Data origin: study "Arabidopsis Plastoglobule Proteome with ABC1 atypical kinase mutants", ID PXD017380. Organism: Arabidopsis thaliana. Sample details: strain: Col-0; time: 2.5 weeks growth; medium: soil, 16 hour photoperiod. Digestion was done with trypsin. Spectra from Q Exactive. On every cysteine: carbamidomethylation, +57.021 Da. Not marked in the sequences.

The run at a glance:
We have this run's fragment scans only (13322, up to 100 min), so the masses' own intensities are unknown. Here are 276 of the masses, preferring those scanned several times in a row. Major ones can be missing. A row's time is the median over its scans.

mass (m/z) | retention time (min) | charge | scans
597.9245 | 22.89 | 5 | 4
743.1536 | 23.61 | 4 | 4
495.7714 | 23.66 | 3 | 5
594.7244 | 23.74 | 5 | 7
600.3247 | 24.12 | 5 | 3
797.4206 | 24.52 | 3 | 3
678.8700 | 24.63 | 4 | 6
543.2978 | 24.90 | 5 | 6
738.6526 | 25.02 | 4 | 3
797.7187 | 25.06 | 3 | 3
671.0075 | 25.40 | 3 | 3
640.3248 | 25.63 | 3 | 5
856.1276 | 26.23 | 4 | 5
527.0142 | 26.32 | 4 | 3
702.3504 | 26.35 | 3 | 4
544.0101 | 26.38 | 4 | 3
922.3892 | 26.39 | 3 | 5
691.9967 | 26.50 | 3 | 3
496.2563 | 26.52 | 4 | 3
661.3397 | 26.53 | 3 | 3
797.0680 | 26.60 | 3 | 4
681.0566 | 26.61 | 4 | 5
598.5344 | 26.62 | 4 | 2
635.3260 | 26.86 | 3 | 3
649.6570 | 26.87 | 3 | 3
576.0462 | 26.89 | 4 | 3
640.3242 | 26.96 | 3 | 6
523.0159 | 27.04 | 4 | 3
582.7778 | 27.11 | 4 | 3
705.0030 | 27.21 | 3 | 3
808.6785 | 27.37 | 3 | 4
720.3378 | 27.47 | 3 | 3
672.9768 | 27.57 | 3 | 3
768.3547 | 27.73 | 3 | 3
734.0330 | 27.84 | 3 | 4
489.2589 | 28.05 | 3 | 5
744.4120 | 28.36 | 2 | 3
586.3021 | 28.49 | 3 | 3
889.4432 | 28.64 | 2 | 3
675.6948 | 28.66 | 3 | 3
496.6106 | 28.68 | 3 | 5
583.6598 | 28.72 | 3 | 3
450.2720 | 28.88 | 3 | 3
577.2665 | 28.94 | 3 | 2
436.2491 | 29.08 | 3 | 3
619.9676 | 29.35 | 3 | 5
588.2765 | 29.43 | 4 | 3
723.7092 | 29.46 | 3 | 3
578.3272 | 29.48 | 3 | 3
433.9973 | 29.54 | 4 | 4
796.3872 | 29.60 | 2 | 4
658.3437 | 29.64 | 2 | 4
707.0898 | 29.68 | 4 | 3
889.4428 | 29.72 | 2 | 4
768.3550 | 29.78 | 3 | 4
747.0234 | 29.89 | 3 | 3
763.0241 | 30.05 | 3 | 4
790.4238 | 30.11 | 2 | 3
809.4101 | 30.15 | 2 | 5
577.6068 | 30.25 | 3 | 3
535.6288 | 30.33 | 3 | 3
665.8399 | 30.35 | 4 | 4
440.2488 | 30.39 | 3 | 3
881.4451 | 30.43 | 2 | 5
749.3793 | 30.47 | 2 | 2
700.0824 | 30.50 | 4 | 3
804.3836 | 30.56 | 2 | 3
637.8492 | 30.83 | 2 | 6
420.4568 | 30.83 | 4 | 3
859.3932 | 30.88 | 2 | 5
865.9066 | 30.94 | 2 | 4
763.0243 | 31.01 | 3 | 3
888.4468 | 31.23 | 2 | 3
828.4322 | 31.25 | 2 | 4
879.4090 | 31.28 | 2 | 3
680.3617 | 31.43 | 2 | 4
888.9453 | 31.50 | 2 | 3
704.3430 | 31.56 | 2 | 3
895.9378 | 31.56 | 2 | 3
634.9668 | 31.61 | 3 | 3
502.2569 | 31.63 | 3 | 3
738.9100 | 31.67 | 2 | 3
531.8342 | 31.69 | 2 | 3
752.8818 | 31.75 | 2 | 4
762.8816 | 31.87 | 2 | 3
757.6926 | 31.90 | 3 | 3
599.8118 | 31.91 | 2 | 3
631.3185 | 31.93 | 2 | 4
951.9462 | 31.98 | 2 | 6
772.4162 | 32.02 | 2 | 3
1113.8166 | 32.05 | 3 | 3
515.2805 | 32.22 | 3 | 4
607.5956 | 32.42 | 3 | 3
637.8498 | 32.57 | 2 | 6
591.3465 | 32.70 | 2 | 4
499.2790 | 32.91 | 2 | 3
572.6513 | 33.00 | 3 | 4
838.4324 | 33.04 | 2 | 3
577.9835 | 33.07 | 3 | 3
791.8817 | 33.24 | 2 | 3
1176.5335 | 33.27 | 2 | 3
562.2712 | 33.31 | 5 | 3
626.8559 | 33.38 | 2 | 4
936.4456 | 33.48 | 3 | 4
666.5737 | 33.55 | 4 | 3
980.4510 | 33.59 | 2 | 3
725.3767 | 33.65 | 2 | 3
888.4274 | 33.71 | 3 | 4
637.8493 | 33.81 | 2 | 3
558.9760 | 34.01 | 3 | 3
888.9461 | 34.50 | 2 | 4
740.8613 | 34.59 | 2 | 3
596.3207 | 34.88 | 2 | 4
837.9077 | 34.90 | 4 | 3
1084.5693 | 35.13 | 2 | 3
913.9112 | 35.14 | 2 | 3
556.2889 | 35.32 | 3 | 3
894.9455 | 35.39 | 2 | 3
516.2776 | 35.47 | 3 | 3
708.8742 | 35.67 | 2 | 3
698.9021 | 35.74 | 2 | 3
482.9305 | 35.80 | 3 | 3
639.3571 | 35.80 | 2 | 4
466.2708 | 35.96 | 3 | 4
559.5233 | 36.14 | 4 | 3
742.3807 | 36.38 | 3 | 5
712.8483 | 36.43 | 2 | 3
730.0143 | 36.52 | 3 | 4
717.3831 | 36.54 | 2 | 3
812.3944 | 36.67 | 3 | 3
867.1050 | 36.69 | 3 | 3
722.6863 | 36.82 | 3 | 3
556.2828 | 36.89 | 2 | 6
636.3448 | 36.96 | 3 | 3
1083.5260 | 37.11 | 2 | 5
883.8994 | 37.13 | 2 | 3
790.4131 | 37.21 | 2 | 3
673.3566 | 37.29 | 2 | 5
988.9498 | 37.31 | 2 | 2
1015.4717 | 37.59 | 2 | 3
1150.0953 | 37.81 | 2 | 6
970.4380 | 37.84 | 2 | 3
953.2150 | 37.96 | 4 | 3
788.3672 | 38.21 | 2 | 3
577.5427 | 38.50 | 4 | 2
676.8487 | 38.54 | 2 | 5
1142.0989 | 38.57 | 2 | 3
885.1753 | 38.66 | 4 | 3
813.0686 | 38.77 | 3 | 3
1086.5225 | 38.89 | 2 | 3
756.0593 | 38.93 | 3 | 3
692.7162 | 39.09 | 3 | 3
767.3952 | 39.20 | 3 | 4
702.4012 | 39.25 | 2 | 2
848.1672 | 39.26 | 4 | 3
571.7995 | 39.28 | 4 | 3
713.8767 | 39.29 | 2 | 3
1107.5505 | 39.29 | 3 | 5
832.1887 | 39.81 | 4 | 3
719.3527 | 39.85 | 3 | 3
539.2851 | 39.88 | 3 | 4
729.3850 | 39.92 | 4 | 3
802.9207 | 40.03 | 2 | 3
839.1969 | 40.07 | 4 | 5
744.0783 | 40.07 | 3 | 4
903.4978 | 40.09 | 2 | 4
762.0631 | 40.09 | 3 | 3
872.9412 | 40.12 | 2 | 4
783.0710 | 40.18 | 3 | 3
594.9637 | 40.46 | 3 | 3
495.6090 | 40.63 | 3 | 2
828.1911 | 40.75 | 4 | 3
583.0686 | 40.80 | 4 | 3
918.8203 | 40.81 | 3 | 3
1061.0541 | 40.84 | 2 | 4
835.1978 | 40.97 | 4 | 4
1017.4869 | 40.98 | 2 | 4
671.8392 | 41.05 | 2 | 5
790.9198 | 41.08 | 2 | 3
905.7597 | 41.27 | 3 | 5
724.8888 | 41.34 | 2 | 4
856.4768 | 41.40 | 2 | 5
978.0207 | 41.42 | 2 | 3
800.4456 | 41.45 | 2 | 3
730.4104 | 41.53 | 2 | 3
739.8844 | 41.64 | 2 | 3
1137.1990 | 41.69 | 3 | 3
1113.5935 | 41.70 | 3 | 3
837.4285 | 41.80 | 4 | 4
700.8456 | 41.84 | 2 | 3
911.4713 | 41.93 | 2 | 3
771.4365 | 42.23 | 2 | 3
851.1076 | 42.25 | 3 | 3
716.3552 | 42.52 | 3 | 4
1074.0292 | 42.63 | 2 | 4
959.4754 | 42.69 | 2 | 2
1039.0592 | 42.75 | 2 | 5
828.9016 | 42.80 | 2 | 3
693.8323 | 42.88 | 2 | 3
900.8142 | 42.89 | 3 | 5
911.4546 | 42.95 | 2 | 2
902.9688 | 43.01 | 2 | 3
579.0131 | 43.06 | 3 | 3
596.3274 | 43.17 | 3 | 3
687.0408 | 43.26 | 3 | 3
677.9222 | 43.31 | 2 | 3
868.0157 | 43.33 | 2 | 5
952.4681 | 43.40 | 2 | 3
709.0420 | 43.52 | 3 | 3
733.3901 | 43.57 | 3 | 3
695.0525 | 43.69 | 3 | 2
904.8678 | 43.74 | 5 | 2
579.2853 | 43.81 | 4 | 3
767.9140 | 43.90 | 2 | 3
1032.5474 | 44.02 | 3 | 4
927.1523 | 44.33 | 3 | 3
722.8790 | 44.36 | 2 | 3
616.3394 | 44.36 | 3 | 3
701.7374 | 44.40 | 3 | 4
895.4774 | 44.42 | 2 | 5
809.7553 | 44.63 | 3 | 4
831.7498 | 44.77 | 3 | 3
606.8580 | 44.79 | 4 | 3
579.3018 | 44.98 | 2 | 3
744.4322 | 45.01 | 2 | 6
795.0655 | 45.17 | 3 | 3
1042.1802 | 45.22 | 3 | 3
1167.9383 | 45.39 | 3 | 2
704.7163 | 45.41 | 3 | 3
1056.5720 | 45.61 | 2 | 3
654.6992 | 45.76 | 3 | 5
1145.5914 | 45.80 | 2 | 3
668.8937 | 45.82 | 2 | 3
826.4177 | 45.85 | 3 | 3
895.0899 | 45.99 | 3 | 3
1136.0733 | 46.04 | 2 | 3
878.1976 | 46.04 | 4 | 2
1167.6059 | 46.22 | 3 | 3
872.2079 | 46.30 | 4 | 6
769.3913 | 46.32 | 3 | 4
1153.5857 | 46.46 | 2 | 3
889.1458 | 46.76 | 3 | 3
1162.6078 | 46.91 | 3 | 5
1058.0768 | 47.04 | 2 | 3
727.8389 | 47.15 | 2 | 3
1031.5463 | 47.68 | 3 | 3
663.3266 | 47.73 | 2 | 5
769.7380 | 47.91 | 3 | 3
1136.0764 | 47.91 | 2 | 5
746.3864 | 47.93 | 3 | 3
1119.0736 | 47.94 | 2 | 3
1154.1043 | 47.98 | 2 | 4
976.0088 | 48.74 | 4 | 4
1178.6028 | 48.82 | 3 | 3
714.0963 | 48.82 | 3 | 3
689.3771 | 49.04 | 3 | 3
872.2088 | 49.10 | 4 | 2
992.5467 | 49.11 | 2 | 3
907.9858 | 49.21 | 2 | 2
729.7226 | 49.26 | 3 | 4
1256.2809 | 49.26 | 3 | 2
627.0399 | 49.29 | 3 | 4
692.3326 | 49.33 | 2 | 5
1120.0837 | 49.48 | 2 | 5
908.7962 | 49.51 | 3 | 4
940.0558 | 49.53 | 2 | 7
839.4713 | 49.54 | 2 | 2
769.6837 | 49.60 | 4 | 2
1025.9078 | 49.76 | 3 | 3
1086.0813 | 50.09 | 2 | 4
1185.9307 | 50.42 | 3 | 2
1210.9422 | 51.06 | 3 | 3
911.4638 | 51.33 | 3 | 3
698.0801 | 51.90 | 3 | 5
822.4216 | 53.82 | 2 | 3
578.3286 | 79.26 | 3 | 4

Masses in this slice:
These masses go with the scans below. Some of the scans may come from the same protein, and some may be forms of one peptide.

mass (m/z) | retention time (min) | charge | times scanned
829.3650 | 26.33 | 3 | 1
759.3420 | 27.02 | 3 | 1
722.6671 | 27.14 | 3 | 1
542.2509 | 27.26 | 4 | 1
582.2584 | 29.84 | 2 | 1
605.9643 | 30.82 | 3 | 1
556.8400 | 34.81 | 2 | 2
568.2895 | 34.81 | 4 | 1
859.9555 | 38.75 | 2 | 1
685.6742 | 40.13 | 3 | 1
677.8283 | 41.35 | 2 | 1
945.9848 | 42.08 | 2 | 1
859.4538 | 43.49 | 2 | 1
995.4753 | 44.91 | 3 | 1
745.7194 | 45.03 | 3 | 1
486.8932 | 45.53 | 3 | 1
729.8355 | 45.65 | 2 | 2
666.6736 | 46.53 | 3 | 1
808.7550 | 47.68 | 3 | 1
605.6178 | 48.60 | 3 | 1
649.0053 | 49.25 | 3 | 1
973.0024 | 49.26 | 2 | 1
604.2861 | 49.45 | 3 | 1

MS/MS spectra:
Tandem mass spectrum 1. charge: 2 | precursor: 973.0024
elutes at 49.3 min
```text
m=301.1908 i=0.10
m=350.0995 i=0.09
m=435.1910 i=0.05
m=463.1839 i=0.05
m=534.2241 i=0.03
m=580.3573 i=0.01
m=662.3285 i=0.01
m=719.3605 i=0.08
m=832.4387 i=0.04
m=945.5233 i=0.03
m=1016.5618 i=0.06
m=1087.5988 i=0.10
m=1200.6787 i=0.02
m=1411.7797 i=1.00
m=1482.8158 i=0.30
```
Candidate: M(+15.99)SDIAPNLAALIGEMVGAR
Confidence: 0.99
Source protein: Nucleolar protein 56 (At1g56110, A0A178WNA8)
Labelled peaks: b3 at 350.0995 | a4 at 435.1910 | b4 at 463.1839 | b5 at 534.2241 | y6 at 662.3285 | y7 at 719.3605 | y8 at 832.4387 | y9 at 945.5233 | y10 at 1016.5618 | y11 at 1087.5988 | y12 at 1200.6787 | y14 at 1411.7797 | y15 at 1482.8158

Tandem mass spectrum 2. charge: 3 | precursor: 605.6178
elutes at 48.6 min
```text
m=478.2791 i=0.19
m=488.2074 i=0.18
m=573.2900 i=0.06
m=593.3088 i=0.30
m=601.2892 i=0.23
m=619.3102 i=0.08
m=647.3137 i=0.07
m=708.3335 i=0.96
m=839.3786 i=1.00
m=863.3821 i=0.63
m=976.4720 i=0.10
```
Candidate: DEKDLFDIMDDW(+3.99)LR
Confidence: 0.85
Source protein: Photosystem II D2 protein (psbD, P56761)
Labelled peaks: y3 at 478.2791 | b4 at 488.2074 | a5 at 573.2900 | y4 at 593.3088 | b5 at 601.2892 | y5 at 708.3335 | y6 at 839.3786 | b7 at 863.3821 | b8 at 976.4720

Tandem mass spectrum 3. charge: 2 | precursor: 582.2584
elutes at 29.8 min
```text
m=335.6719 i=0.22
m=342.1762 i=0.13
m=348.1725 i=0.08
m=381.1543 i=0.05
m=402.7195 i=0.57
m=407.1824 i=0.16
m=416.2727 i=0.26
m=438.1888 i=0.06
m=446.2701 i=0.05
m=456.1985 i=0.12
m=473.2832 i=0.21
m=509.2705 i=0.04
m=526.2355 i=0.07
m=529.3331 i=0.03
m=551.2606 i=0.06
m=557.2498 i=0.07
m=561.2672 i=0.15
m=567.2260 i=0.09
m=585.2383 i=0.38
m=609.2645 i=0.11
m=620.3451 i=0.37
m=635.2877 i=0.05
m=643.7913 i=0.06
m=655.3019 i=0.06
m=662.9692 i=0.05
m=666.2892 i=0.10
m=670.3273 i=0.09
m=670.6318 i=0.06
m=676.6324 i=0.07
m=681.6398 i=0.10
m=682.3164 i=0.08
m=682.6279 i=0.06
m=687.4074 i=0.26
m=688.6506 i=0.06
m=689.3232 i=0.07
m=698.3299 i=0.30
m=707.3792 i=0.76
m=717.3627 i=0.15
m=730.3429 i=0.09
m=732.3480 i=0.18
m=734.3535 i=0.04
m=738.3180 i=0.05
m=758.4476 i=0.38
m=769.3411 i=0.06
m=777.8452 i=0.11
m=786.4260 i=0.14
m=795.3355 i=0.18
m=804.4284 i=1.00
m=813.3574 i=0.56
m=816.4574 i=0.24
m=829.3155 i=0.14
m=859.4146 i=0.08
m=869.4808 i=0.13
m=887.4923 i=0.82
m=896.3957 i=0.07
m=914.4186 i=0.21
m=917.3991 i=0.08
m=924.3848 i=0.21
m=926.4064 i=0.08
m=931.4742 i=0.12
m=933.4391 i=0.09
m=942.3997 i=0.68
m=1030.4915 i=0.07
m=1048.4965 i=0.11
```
Candidate: none found
A peptide near this m/z would explain some peaks: FGHNEIDEPSFTQPK, charge 3, m/z 582.61; its peaks: b4 at 456.1985 | b5 at 585.2383 | b6 at 698.3299 | y7 at 804.4284 | b7 at 813.3574 | b8 at 942.3997 | y9 at 1048.4965

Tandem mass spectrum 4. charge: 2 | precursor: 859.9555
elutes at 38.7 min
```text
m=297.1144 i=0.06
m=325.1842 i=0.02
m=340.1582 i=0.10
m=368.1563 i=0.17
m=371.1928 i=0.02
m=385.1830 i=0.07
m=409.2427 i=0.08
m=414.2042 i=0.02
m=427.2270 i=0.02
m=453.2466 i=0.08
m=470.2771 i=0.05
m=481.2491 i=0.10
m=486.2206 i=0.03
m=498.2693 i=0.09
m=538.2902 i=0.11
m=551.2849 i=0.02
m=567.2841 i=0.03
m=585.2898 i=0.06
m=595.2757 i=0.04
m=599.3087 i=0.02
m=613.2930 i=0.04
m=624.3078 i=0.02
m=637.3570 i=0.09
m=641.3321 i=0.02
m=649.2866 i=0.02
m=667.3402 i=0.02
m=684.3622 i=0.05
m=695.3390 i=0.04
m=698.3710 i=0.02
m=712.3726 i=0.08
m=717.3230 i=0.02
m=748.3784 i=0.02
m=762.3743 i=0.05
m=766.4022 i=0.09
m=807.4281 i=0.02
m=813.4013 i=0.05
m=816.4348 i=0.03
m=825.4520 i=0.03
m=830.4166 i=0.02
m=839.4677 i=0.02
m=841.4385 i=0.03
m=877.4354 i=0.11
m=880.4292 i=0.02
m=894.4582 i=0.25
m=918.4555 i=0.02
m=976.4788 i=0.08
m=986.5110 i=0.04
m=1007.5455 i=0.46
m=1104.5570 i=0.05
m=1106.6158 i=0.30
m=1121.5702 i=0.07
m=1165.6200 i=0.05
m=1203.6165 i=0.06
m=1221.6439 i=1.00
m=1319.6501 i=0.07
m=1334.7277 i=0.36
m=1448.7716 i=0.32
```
Candidate: AGAANLDVIQEVEYVK
Confidence: 0.99
Source protein: Putative DEAD-box ATP-dependent RNA helicase 43 (RH43, Q9SZB4) (or a close relative)
Labelled peaks: b5-NH3 at 368.1563 | internal IQE at 371.1928 | b5 at 385.1830 | y3 at 409.2427 | a6 at 470.2771 | internal QEVE at 486.2206 | b6 at 498.2693 | y4 at 538.2902 | b7 at 613.2930 | y5 at 637.3570 | b8-NH3 at 695.3390 | b8 at 712.3726 | y6 at 766.4022 | b9 at 825.4520 | y7-NH3 at 877.4354 | y7 at 894.4582 | y8 at 1007.5455 | y9 at 1106.6158 | y10 at 1221.6439 | y11 at 1334.7277 | y12 at 1448.7716

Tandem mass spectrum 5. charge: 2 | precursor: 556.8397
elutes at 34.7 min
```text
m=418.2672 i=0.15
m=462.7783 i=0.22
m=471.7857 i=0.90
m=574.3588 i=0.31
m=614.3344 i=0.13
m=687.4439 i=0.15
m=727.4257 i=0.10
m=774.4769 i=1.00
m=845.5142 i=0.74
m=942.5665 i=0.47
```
Candidate: GIPASLGVLGTK
Confidence: 0.99
Source protein: Probable methyltransferase PMT3 (At4g14360, Q93YV7)
Labelled peaks: y4 at 418.2672 | y10-H2O++ at 462.7783 | y10++ at 471.7857 | y6 at 574.3588 | y7 at 687.4439 | y8 at 774.4769 | y9 at 845.5142 | y10 at 942.5665

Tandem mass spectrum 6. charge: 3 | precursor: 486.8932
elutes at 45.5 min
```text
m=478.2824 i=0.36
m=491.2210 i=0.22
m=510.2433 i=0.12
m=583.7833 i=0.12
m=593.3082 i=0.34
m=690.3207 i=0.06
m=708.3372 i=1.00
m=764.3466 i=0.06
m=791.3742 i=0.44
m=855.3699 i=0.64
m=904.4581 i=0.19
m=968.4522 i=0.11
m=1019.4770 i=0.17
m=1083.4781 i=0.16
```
Compared with scan 2, the neutral mass is about 356.17 Da lighter. The peaks in common include that scan's y3, y4 and y5.
Candidate: DLFDIM(+15.99)DDW(+3.99)LR
Confidence: 0.85
Source protein: Photosystem II D2 protein (psbD, P56761)
Labelled peaks: y3 at 478.2824 | b4 at 491.2210 | y4 at 593.3082 | y5-H2O at 690.3207 | y5 at 708.3372 | y6-CH4SO at 791.3742 | y6 at 855.3699 | y7-CH4SO at 904.4581 | y7 at 968.4522 | y8 at 1083.4781

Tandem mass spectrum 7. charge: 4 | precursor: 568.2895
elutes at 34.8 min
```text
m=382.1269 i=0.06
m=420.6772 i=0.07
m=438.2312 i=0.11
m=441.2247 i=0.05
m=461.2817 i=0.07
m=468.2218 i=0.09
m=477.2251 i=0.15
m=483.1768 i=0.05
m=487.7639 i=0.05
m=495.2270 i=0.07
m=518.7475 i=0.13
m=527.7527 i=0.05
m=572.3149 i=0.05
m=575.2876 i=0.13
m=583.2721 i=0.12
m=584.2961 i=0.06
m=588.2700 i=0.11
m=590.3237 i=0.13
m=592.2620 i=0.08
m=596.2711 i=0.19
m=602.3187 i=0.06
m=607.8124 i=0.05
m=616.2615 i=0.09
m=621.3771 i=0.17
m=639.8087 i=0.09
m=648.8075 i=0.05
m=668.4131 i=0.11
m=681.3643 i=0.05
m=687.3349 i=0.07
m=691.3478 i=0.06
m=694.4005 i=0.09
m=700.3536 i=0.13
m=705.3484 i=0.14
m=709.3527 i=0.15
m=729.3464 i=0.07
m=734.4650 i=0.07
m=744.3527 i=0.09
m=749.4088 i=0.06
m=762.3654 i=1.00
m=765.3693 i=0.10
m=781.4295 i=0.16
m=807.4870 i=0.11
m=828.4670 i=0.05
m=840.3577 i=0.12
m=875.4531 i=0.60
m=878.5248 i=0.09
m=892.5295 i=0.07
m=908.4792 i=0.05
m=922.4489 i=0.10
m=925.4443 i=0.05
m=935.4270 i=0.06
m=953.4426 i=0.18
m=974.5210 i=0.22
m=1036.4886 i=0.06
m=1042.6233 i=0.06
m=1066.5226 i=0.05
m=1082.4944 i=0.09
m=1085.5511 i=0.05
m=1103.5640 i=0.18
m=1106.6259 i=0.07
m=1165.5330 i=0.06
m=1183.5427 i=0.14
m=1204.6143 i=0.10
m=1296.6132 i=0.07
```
Candidate: LTEDHIPM(+15.99)LTEVLGDEDKAK
Confidence: 0.99
Source protein: Nucleolar protein 56 (At1g56110, A0A178WNA8)
Labelled peaks: y8++ at 438.2312 | y4 at 461.2817 | b8-H2O++ at 468.2218 | b8++ at 477.2251 | y9++ at 487.7639 | y5-H2O at 572.3149 | b10-H2O++ at 575.2876 | b10++ at 584.2961 | internal PM(+15.99)LTE at 588.2700 | y5 at 590.3237 | b5 at 596.2711 | b11-H2O++ at 639.8087 | b11++ at 648.8075 | a6 at 681.3643 | y6-H2O at 687.3349 | b6-H2O at 691.3478 | y6 at 705.3484 | b6 at 709.3527 | y7-H2O at 744.3527 | y7 at 762.3654 | y8 at 875.4531 | a8 at 925.4443 | b8-H2O at 935.4270 | b8 at 953.4426 | y9 at 974.5210 | b9 at 1066.5226 | y10-H2O at 1085.5511 | y10 at 1103.5640 | y11 at 1204.6143 | b11 at 1296.6132

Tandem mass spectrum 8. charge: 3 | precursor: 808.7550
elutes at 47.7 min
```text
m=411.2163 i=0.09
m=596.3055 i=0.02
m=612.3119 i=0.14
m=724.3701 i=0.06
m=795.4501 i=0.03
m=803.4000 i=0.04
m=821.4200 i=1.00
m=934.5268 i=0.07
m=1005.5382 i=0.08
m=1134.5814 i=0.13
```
Candidate: GSNVLQTIYSGAVEAIPSSFDLR
Confidence: 0.60
Source protein: hypothetical protein (AT9943_LOCUS16923, A0A7G2F1J9), if the peptide is right
Labelled peaks: y7++ at 411.2163 | y6 at 724.3701 | b8-H2O at 795.4501 | y7-H2O at 803.4000 | y7 at 821.4200 | y9 at 1005.5382 | y10 at 1134.5814

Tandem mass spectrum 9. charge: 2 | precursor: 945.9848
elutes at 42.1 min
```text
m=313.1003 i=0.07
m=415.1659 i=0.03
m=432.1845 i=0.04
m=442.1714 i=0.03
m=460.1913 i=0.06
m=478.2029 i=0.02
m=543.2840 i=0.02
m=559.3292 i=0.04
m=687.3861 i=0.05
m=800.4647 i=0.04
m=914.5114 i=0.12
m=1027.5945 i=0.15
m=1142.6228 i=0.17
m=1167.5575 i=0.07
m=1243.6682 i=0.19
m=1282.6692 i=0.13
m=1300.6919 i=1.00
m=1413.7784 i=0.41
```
Candidate: ENSFLGTDINLQELAAR
Confidence: 0.99
Source protein: Vesicle-fusing ATPase (NSF, Q9M0Y8)
Labelled peaks: y6 at 687.3861 | y7 at 800.4647 | y8 at 914.5114 | y9 at 1027.5945 | y10 at 1142.6228 | y11 at 1243.6682 | y12 at 1300.6919 | y13 at 1413.7784

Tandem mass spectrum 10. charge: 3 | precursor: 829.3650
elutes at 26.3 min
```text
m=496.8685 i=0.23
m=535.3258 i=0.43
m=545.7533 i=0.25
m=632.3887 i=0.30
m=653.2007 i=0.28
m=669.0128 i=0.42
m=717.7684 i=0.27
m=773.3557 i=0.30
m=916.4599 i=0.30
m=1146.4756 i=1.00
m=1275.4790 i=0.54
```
Candidate: RTQEEEEEDEEVM(+15.99)M(+15.99)GPPPPPK
Confidence: 0.90
Source protein: Transducin/WD40 repeat-like superfamily protein (AN1_LOCUS8389, A0A654EW32)
Labelled peaks: y5 at 535.3258 | y6 at 632.3887 | b6 at 773.3557 | b9 at 1146.4756

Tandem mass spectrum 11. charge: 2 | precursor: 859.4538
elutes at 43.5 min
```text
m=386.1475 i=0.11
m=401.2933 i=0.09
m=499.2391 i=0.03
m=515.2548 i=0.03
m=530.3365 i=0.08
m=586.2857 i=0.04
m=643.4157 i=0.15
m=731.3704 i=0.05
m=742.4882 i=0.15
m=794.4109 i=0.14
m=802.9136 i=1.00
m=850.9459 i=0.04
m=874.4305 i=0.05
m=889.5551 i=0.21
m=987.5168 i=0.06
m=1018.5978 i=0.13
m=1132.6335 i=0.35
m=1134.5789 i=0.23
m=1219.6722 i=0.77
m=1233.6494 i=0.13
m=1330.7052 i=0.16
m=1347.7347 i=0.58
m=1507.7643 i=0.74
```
Candidate: IPCQSNEFVLELLR
Confidence: 0.99
Source protein: Nucleolar protein 56 (At1g56110, A0A178WNA8)
Labelled peaks: y3 at 401.2933 | b4 at 499.2391 | y4 at 530.3365 | y5 at 643.4157 | y6 at 742.4882 | y13-NH3++ at 794.4109 | y13++ at 802.9136 | p-NH3++ at 850.9459 | y7 at 889.5551 | y8 at 1018.5978 | y9 at 1132.6335 | y10 at 1219.6722 | y11-NH3 at 1330.7052 | y11 at 1347.7347 | y12 at 1507.7643

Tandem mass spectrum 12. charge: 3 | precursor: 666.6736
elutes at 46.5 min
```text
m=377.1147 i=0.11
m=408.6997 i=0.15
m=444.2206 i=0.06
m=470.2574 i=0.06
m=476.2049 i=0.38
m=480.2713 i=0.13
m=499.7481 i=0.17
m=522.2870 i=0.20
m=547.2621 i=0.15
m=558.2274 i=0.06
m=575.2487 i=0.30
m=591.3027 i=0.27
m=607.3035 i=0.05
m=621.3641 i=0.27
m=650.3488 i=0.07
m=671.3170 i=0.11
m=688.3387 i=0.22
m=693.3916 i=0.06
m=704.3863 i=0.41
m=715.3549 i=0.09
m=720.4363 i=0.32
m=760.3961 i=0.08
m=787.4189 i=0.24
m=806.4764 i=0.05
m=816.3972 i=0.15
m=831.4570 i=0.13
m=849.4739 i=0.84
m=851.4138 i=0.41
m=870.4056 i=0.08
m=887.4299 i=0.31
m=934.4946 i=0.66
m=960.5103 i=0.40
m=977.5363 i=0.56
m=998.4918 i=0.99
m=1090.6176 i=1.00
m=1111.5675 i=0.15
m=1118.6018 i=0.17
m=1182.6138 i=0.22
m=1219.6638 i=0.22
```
Candidate: VDNM(+15.99)VIQAIFM(+15.99)LDTLDK
Confidence: 0.99
Source protein: Nucleolar protein 56 (At1g56110, A0A178WNA8)
Labelled peaks: internal DNM(+15.99) at 377.1147 | y8++ at 499.7481 | b5-NH3 at 558.2274 | b5 at 575.2487 | y5 at 591.3027 | b6-NH3 at 671.3170 | b6 at 688.3387 | y6 at 704.3863 | y7-CH4SO at 787.4189 | b7 at 816.3972 | y7 at 851.4138 | b8-NH3 at 870.4056 | b8 at 887.4299 | y8-CH4SO at 934.4946 | y8 at 998.4918 | y9 at 1111.5675 | y10 at 1182.6138
Likely interfering peptide: LELQEVVDFLK, charge 2, m/z 666.88; its peaks: y5 at 621.3641 | y6 at 720.4363 | y7 at 849.4739 | y8 at 977.5363 | y9 at 1090.6176 | y10 at 1219.6638

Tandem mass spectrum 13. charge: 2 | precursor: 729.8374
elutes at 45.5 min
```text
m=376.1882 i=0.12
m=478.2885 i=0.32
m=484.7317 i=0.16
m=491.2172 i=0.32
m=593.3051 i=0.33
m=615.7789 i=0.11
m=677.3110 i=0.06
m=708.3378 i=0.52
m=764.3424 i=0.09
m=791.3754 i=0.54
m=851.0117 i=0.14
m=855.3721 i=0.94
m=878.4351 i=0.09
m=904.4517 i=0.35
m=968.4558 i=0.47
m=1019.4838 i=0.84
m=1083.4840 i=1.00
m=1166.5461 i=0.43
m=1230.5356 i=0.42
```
Same neutral mass as scan 6, in a different charge state and at about the same time. Recurring here: that scan's b4, y4, y5, y6, y7 and y8.
Candidate: DLFDIM(+15.99)DDW(+3.99)LR
Confidence: 0.85
Source protein: Photosystem II D2 protein (psbD, P56761)
Labelled peaks: b3 at 376.1882 | y7++ at 484.7317 | b4 at 491.2172 | y4 at 593.3051 | y9++ at 615.7789 | y5 at 708.3378 | y6-CH4SO at 791.3754 | y6 at 855.3721 | y7-CH4SO at 904.4517 | y7 at 968.4558 | y8-CH4SO at 1019.4838 | y8 at 1083.4840

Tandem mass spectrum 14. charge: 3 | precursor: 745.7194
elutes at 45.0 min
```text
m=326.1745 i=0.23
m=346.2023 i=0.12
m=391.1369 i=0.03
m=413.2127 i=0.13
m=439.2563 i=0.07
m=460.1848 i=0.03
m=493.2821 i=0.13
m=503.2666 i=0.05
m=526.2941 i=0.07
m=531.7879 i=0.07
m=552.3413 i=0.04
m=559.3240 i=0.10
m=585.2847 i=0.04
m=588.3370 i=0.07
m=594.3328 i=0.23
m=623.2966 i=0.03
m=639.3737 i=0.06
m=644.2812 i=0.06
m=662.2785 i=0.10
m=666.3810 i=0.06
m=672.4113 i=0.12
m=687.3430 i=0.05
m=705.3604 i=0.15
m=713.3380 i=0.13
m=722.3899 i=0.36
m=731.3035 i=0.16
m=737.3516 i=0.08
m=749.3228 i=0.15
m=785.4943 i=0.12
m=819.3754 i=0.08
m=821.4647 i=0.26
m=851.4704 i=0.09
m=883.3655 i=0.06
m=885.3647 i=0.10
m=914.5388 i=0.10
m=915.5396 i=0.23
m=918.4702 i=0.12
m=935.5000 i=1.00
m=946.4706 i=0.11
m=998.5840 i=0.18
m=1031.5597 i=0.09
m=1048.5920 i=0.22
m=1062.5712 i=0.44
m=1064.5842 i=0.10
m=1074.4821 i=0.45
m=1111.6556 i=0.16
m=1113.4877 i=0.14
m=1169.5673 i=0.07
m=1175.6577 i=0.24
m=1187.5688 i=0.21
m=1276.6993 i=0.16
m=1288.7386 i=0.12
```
Candidate: ASMGSDLSPLDLINVQTFAQK
Confidence: 0.99
Source protein: Nucleolar protein 56 (At1g56110, A0A178WNA8)
Labelled peaks: internal PLD at 326.1745 | y3 at 346.2023 | internal PLDL at 439.2563 | y4 at 493.2821 | internal PLDLI at 552.3413 | y5 at 594.3328 | b7-H2O at 644.2812 | b7 at 662.2785 | y6-NH3 at 705.3604 | y6 at 722.3899 | b8-H2O at 731.3035 | b8 at 749.3228 | y7 at 821.4647 | y8-NH3 at 918.4702 | y8 at 935.5000 | y9-NH3 at 1031.5597 | y9 at 1048.5920 | b11 at 1074.4821 | b12-H2O at 1169.5673 | b12 at 1187.5688 | y11 at 1276.6993
Likely interfering peptide: TVLIM(+15.99)ELINNIAK, charge 2, m/z 744.43; its peaks: y5 at 559.3240 | y6 at 672.4113 | y7 at 785.4943 | y8 at 914.5388

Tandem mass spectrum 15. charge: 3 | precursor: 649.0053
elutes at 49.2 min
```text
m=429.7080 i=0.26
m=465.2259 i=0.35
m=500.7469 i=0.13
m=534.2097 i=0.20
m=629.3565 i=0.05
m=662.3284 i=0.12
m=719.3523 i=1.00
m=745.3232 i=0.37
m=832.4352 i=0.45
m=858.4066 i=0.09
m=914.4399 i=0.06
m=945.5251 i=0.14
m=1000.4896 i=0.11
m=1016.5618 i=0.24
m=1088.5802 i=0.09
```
Same neutral mass as scan 1, in a different charge state and at about the same time. Shared peaks include that scan's y6, y7, y8, y9 and y10.
Candidate: M(+15.99)SDIAPNLAALIGEMVGAR
Confidence: 0.90
Source protein: Nucleolar protein 56 (At1g56110, A0A178WNA8)
Labelled peaks: y6 at 662.3284 | y7 at 719.3523 | b7 at 745.3232 | y8 at 832.4352 | b8 at 858.4066 | y9 at 945.5251 | b10 at 1000.4896 | y10 at 1016.5618

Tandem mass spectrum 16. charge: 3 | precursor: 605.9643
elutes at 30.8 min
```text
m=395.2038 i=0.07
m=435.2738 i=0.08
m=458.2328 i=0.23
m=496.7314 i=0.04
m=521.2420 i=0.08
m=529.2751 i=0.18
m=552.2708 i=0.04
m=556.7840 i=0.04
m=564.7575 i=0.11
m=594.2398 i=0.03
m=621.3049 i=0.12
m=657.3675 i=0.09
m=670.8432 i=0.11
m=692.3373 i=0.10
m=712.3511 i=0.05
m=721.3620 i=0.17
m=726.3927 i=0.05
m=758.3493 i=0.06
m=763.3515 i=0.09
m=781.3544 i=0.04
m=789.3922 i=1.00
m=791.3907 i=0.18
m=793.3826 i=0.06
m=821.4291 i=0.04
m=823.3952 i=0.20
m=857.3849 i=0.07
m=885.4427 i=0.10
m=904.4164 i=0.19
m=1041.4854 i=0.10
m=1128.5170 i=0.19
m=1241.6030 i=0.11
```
Candidate: GLGM(+15.99)TVISHDPYAPADR
Confidence: 0.99
Source protein: D-3-phosphoglycerate dehydrogenase 2, chloroplastic (PGDH2, O04130)
Labelled peaks: y7++ at 395.2038 | y4 at 458.2328 | y9++ at 521.2420 | y5 at 529.2751 | y10++ at 564.7575 | y11++ at 621.3049 | y12++ at 670.8432 | y6 at 692.3373 | y13-H2O++ at 712.3511 | y13++ at 721.3620 | y7 at 789.3922 | y15-CH4SO++ at 791.3907 | y15++ at 823.3952 | y8 at 904.4164 | y9 at 1041.4854 | y10 at 1128.5170 | y11 at 1241.6030

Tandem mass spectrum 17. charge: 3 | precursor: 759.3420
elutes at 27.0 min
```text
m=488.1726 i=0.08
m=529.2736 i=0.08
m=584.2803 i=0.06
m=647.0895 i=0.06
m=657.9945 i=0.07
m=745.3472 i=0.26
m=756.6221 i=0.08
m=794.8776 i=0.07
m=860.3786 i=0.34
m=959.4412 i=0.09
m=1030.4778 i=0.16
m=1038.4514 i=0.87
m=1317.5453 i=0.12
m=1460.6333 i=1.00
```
Candidate: SIGAEDDKPSAMDVDSENGNPK
Confidence: 0.90
Source protein: Nuclear cap-binding protein subunit 1 (ABH1, Q9SIU2)
Labelled peaks: y5 at 529.2736 | y7 at 745.3472 | y15++ at 794.8776 | y8 at 860.3786 | y9 at 959.4412 | y20++ at 1038.4514 | b13 at 1317.5453 | y14 at 1460.6333

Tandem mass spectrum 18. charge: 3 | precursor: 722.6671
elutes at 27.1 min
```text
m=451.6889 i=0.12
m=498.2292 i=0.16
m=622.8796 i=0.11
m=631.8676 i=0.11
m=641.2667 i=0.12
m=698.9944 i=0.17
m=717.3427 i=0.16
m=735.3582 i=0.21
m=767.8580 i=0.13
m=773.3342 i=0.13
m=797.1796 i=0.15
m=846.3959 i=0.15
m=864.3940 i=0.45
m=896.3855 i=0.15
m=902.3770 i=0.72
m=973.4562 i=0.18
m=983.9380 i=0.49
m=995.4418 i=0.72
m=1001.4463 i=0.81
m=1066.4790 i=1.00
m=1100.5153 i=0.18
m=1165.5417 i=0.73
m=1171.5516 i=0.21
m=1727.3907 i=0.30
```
Candidate: AKGEEEEEVVAMEEDKSEK
Confidence: 0.90
Source protein: Nucleolar protein 56 (At1g56110, A0A178WNA8)
Labelled peaks: b8++ at 451.6889 | y8++ at 498.2292 | y6-H2O at 717.3427 | y6 at 735.3582 | b7 at 773.3342 | y7-H2O at 846.3959 | y7 at 864.3940 | b8 at 902.3770 | a9 at 973.4562 | y17++ at 983.9380 | y8 at 995.4418 | b9 at 1001.4463 | y9 at 1066.4790 | b10 at 1100.5153 | y10 at 1165.5417 | b11 at 1171.5516

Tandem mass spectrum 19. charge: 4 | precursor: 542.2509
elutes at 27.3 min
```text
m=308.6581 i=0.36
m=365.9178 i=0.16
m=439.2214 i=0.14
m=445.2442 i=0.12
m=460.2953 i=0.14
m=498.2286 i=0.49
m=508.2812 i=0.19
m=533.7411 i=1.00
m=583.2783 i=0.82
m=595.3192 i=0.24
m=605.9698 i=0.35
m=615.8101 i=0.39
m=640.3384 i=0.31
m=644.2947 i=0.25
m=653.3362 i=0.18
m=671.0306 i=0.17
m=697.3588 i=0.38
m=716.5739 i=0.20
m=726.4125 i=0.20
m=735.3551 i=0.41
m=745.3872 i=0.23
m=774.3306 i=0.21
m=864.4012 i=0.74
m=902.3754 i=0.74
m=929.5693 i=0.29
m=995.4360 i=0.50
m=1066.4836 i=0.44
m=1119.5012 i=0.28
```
Same neutral mass as scan 18, at another charge and at about the same time. Shared peaks include that scan's b8, y6, y7, y8, y8++ and y9.
Candidate: AKGEEEEEVVAMEEDKSEK
Confidence: 0.90
Source protein: Nucleolar protein 56 (At1g56110, A0A178WNA8)
Labelled peaks: y8++ at 498.2286 | y9++ at 533.7411 | y10++ at 583.2783 | b6 at 644.2947 | y6 at 735.3551 | y7 at 864.4012 | b8 at 902.3754 | y8 at 995.4360 | y9 at 1066.4836

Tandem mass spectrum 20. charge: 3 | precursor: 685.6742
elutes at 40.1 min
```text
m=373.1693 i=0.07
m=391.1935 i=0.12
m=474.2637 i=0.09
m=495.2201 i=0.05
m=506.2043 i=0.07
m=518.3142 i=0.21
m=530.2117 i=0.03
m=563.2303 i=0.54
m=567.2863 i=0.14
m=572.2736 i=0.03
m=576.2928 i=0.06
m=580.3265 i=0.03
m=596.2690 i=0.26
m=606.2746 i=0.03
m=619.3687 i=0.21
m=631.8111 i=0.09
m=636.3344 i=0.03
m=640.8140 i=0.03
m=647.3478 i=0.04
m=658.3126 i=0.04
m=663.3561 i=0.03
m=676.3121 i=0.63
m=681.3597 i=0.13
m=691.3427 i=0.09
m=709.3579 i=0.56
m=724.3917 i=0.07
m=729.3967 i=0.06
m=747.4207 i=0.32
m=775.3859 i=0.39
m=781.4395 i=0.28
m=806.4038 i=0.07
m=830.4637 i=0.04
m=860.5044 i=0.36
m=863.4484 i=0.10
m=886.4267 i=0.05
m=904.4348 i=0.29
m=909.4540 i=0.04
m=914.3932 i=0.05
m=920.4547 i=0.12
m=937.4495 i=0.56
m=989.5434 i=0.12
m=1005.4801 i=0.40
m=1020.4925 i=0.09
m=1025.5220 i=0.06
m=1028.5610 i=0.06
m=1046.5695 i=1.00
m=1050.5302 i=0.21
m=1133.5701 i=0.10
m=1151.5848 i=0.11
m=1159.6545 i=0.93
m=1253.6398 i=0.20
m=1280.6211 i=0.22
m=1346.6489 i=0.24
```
Candidate: LTEDHIPMLTEVLGDEDK
Confidence: 0.99
Source protein: Nucleolar protein 56 (At1g56110, A0A178WNA8)
Labelled peaks: y3-H2O at 373.1693 | internal EDHI at 495.2201 | y4 at 506.2043 | y5 at 563.2303 | b10-H2O++ at 567.2863 | internal PMLTE at 572.2736 | b10++ at 576.2928 | b5 at 596.2690 | b11-H2O++ at 631.8111 | b11++ at 640.8140 | y6-H2O at 658.3126 | y6 at 676.3121 | a6 at 681.3597 | b6-H2O at 691.3427 | b6 at 709.3579 | y7 at 775.3859 | b7 at 806.4038 | y8-H2O at 886.4267 | y8 at 904.4348 | a8 at 909.4540 | b8 at 937.4495 | y9 at 1005.4801 | b9 at 1050.5302 | b10-H2O at 1133.5701 | b10 at 1151.5848 | b11 at 1280.6211 | y12 at 1346.6489
Likely interfering peptide: LVLGELQTPFVR, charge 2, m/z 686.41; its peaks: y6 at 747.4207 | y7 at 860.5044 | y8 at 989.5434 | y9 at 1046.5695 | y10 at 1159.6545

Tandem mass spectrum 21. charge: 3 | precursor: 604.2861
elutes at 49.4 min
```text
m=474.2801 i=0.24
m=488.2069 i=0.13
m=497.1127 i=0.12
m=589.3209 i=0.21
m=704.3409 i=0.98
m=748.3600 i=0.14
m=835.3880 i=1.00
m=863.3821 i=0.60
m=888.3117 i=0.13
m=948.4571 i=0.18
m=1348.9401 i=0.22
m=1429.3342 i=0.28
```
Relative to scan 2, the neutral mass is about 4.00 Da lighter. Recurring here: that scan's b4 and b7. Shifted by that mass: that scan's y3 to 474.2801, y4 to 589.3209, y5 to 704.3409, y6 to 835.3880.
Candidate: DEKDLFDIMDDWLR
Confidence: 0.99
Source protein: Photosystem II D2 protein (psbD, P56761)
Labelled peaks: y3 at 474.2801 | b4 at 488.2069 | y4 at 589.3209 | y5 at 704.3409 | b6 at 748.3600 | y6 at 835.3880 | b7 at 863.3821 | y7 at 948.4571

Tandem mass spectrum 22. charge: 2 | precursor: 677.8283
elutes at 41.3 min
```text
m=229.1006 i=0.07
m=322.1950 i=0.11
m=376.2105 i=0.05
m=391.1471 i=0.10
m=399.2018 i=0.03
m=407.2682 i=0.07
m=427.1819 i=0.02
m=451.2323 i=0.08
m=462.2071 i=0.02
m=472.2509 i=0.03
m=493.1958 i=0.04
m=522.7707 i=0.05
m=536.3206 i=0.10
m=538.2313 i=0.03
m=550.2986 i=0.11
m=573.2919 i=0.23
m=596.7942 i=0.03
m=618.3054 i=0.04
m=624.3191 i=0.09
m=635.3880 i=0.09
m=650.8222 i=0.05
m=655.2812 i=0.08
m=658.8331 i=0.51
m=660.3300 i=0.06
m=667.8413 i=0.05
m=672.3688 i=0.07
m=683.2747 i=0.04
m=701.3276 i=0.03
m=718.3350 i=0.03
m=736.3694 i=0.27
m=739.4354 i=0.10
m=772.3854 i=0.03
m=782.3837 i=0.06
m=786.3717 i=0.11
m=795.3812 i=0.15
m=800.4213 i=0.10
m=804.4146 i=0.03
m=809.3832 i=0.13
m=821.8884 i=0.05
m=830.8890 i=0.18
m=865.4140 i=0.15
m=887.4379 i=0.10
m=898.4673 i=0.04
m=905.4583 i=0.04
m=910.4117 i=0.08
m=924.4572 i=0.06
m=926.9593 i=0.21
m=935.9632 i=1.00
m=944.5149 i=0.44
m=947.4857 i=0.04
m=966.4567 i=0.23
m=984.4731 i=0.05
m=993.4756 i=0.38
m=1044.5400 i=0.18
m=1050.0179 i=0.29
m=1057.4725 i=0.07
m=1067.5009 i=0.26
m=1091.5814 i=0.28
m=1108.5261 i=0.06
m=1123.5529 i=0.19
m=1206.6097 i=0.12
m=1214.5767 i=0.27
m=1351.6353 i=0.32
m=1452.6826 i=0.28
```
Candidate: not identified

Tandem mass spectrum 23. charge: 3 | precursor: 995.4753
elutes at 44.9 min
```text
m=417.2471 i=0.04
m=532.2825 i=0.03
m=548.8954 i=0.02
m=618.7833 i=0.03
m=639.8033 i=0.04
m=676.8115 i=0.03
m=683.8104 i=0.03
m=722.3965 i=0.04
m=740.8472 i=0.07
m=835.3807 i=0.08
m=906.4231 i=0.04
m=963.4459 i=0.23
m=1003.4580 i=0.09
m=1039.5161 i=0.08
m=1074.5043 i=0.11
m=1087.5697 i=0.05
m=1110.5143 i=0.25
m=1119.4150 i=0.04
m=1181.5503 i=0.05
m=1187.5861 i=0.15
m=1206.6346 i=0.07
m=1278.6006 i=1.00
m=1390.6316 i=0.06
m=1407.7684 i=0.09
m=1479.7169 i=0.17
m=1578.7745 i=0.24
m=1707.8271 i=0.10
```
Candidate: ITM(+15.99)EDFLHAIYEVQPAFGASTDDLER
Confidence: 0.90
Source protein: Vesicle-fusing ATPase (NSF, Q9M0Y8)
Labelled peaks: y3 at 417.2471 | y4 at 532.2825 | y12++ at 639.8033 | y7 at 835.3807 | y8 at 906.4231 | y9 at 963.4459 | b8 at 1003.4580 | b9 at 1074.5043 | y10 at 1110.5143 | y11 at 1181.5503 | b10 at 1187.5861 | y12 at 1278.6006 | b12 at 1479.7169 | b13 at 1578.7745

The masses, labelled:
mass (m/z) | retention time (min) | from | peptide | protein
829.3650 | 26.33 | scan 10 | RTQEEEEEDEEVM(+15.99)M(+15.99)GPPPPPK | Transducin/WD40 repeat-like superfamily protein (A0A654EW32)
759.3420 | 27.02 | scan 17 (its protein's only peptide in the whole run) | SIGAEDDKPSAMDVDSENGNPK | ABH1 (rests on one peptide)
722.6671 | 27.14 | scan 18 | AKGEEEEEVVAMEEDKSEK | Nucleolar protein 56 (A0A178WNA8)
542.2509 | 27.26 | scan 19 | AKGEEEEEVVAMEEDKSEK | Nucleolar protein 56 (A0A178WNA8)
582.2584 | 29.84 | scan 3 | unknown | -
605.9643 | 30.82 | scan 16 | GLGM(+15.99)TVISHDPYAPADR | PGDH2
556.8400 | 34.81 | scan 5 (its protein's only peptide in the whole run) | GIPASLGVLGTK | At4g14360 (rests on one peptide)
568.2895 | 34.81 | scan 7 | LTEDHIPM(+15.99)LTEVLGDEDKAK | Nucleolar protein 56 (A0A178WNA8)
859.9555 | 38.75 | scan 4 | AGAANLDVIQEVEYVK | RH43 (or a close relative)
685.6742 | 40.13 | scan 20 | LTEDHIPMLTEVLGDEDK | Nucleolar protein 56 (A0A178WNA8)
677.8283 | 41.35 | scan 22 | unknown | -
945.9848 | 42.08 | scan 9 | ENSFLGTDINLQELAAR | NSF
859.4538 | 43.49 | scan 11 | IPCQSNEFVLELLR | Nucleolar protein 56 (A0A178WNA8)
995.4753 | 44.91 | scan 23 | ITM(+15.99)EDFLHAIYEVQPAFGASTDDLER | NSF
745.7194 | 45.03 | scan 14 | ASMGSDLSPLDLINVQTFAQK | Nucleolar protein 56 (A0A178WNA8)
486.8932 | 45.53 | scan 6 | DLFDIM(+15.99)DDW(+3.99)LR | psbD
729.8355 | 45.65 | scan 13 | DLFDIM(+15.99)DDW(+3.99)LR | psbD
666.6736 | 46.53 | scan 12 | VDNM(+15.99)VIQAIFM(+15.99)LDTLDK | Nucleolar protein 56 (A0A178WNA8)
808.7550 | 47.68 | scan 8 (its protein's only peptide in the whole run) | GSNVLQTIYSGAVEAIPSSFDLR (uncertain) | hypothetical protein (A0A7G2F1J9), if the peptide is right (rests on one peptide)
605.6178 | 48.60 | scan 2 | DEKDLFDIMDDW(+3.99)LR | psbD
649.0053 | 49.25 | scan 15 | M(+15.99)SDIAPNLAALIGEMVGAR | Nucleolar protein 56 (A0A178WNA8)
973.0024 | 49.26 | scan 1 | M(+15.99)SDIAPNLAALIGEMVGAR | Nucleolar protein 56 (A0A178WNA8)
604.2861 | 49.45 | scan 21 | DEKDLFDIMDDWLR | psbD

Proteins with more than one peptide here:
- Scans 1, 7, 11, 12, 14, 15, 18, 19 and 20: 7 peptides of Nucleolar protein 56 (At1g56110, A0A178WNA8). These scans cover residues 113-126, 167-183, 226-245, 253-273, 292-310 and 453-471 of its 522 residues.
- Scans 2, 6, 13 and 21: 2 peptides of Photosystem II D2 protein (psbD, P56761). These scans cover residues 11-24 of its 353 residues.
- Scans 9 and 23: 2 peptides of Vesicle-fusing ATPase (NSF, Q9M0Y8). These scans cover residues 413-429 and 470-495 of its 742 residues.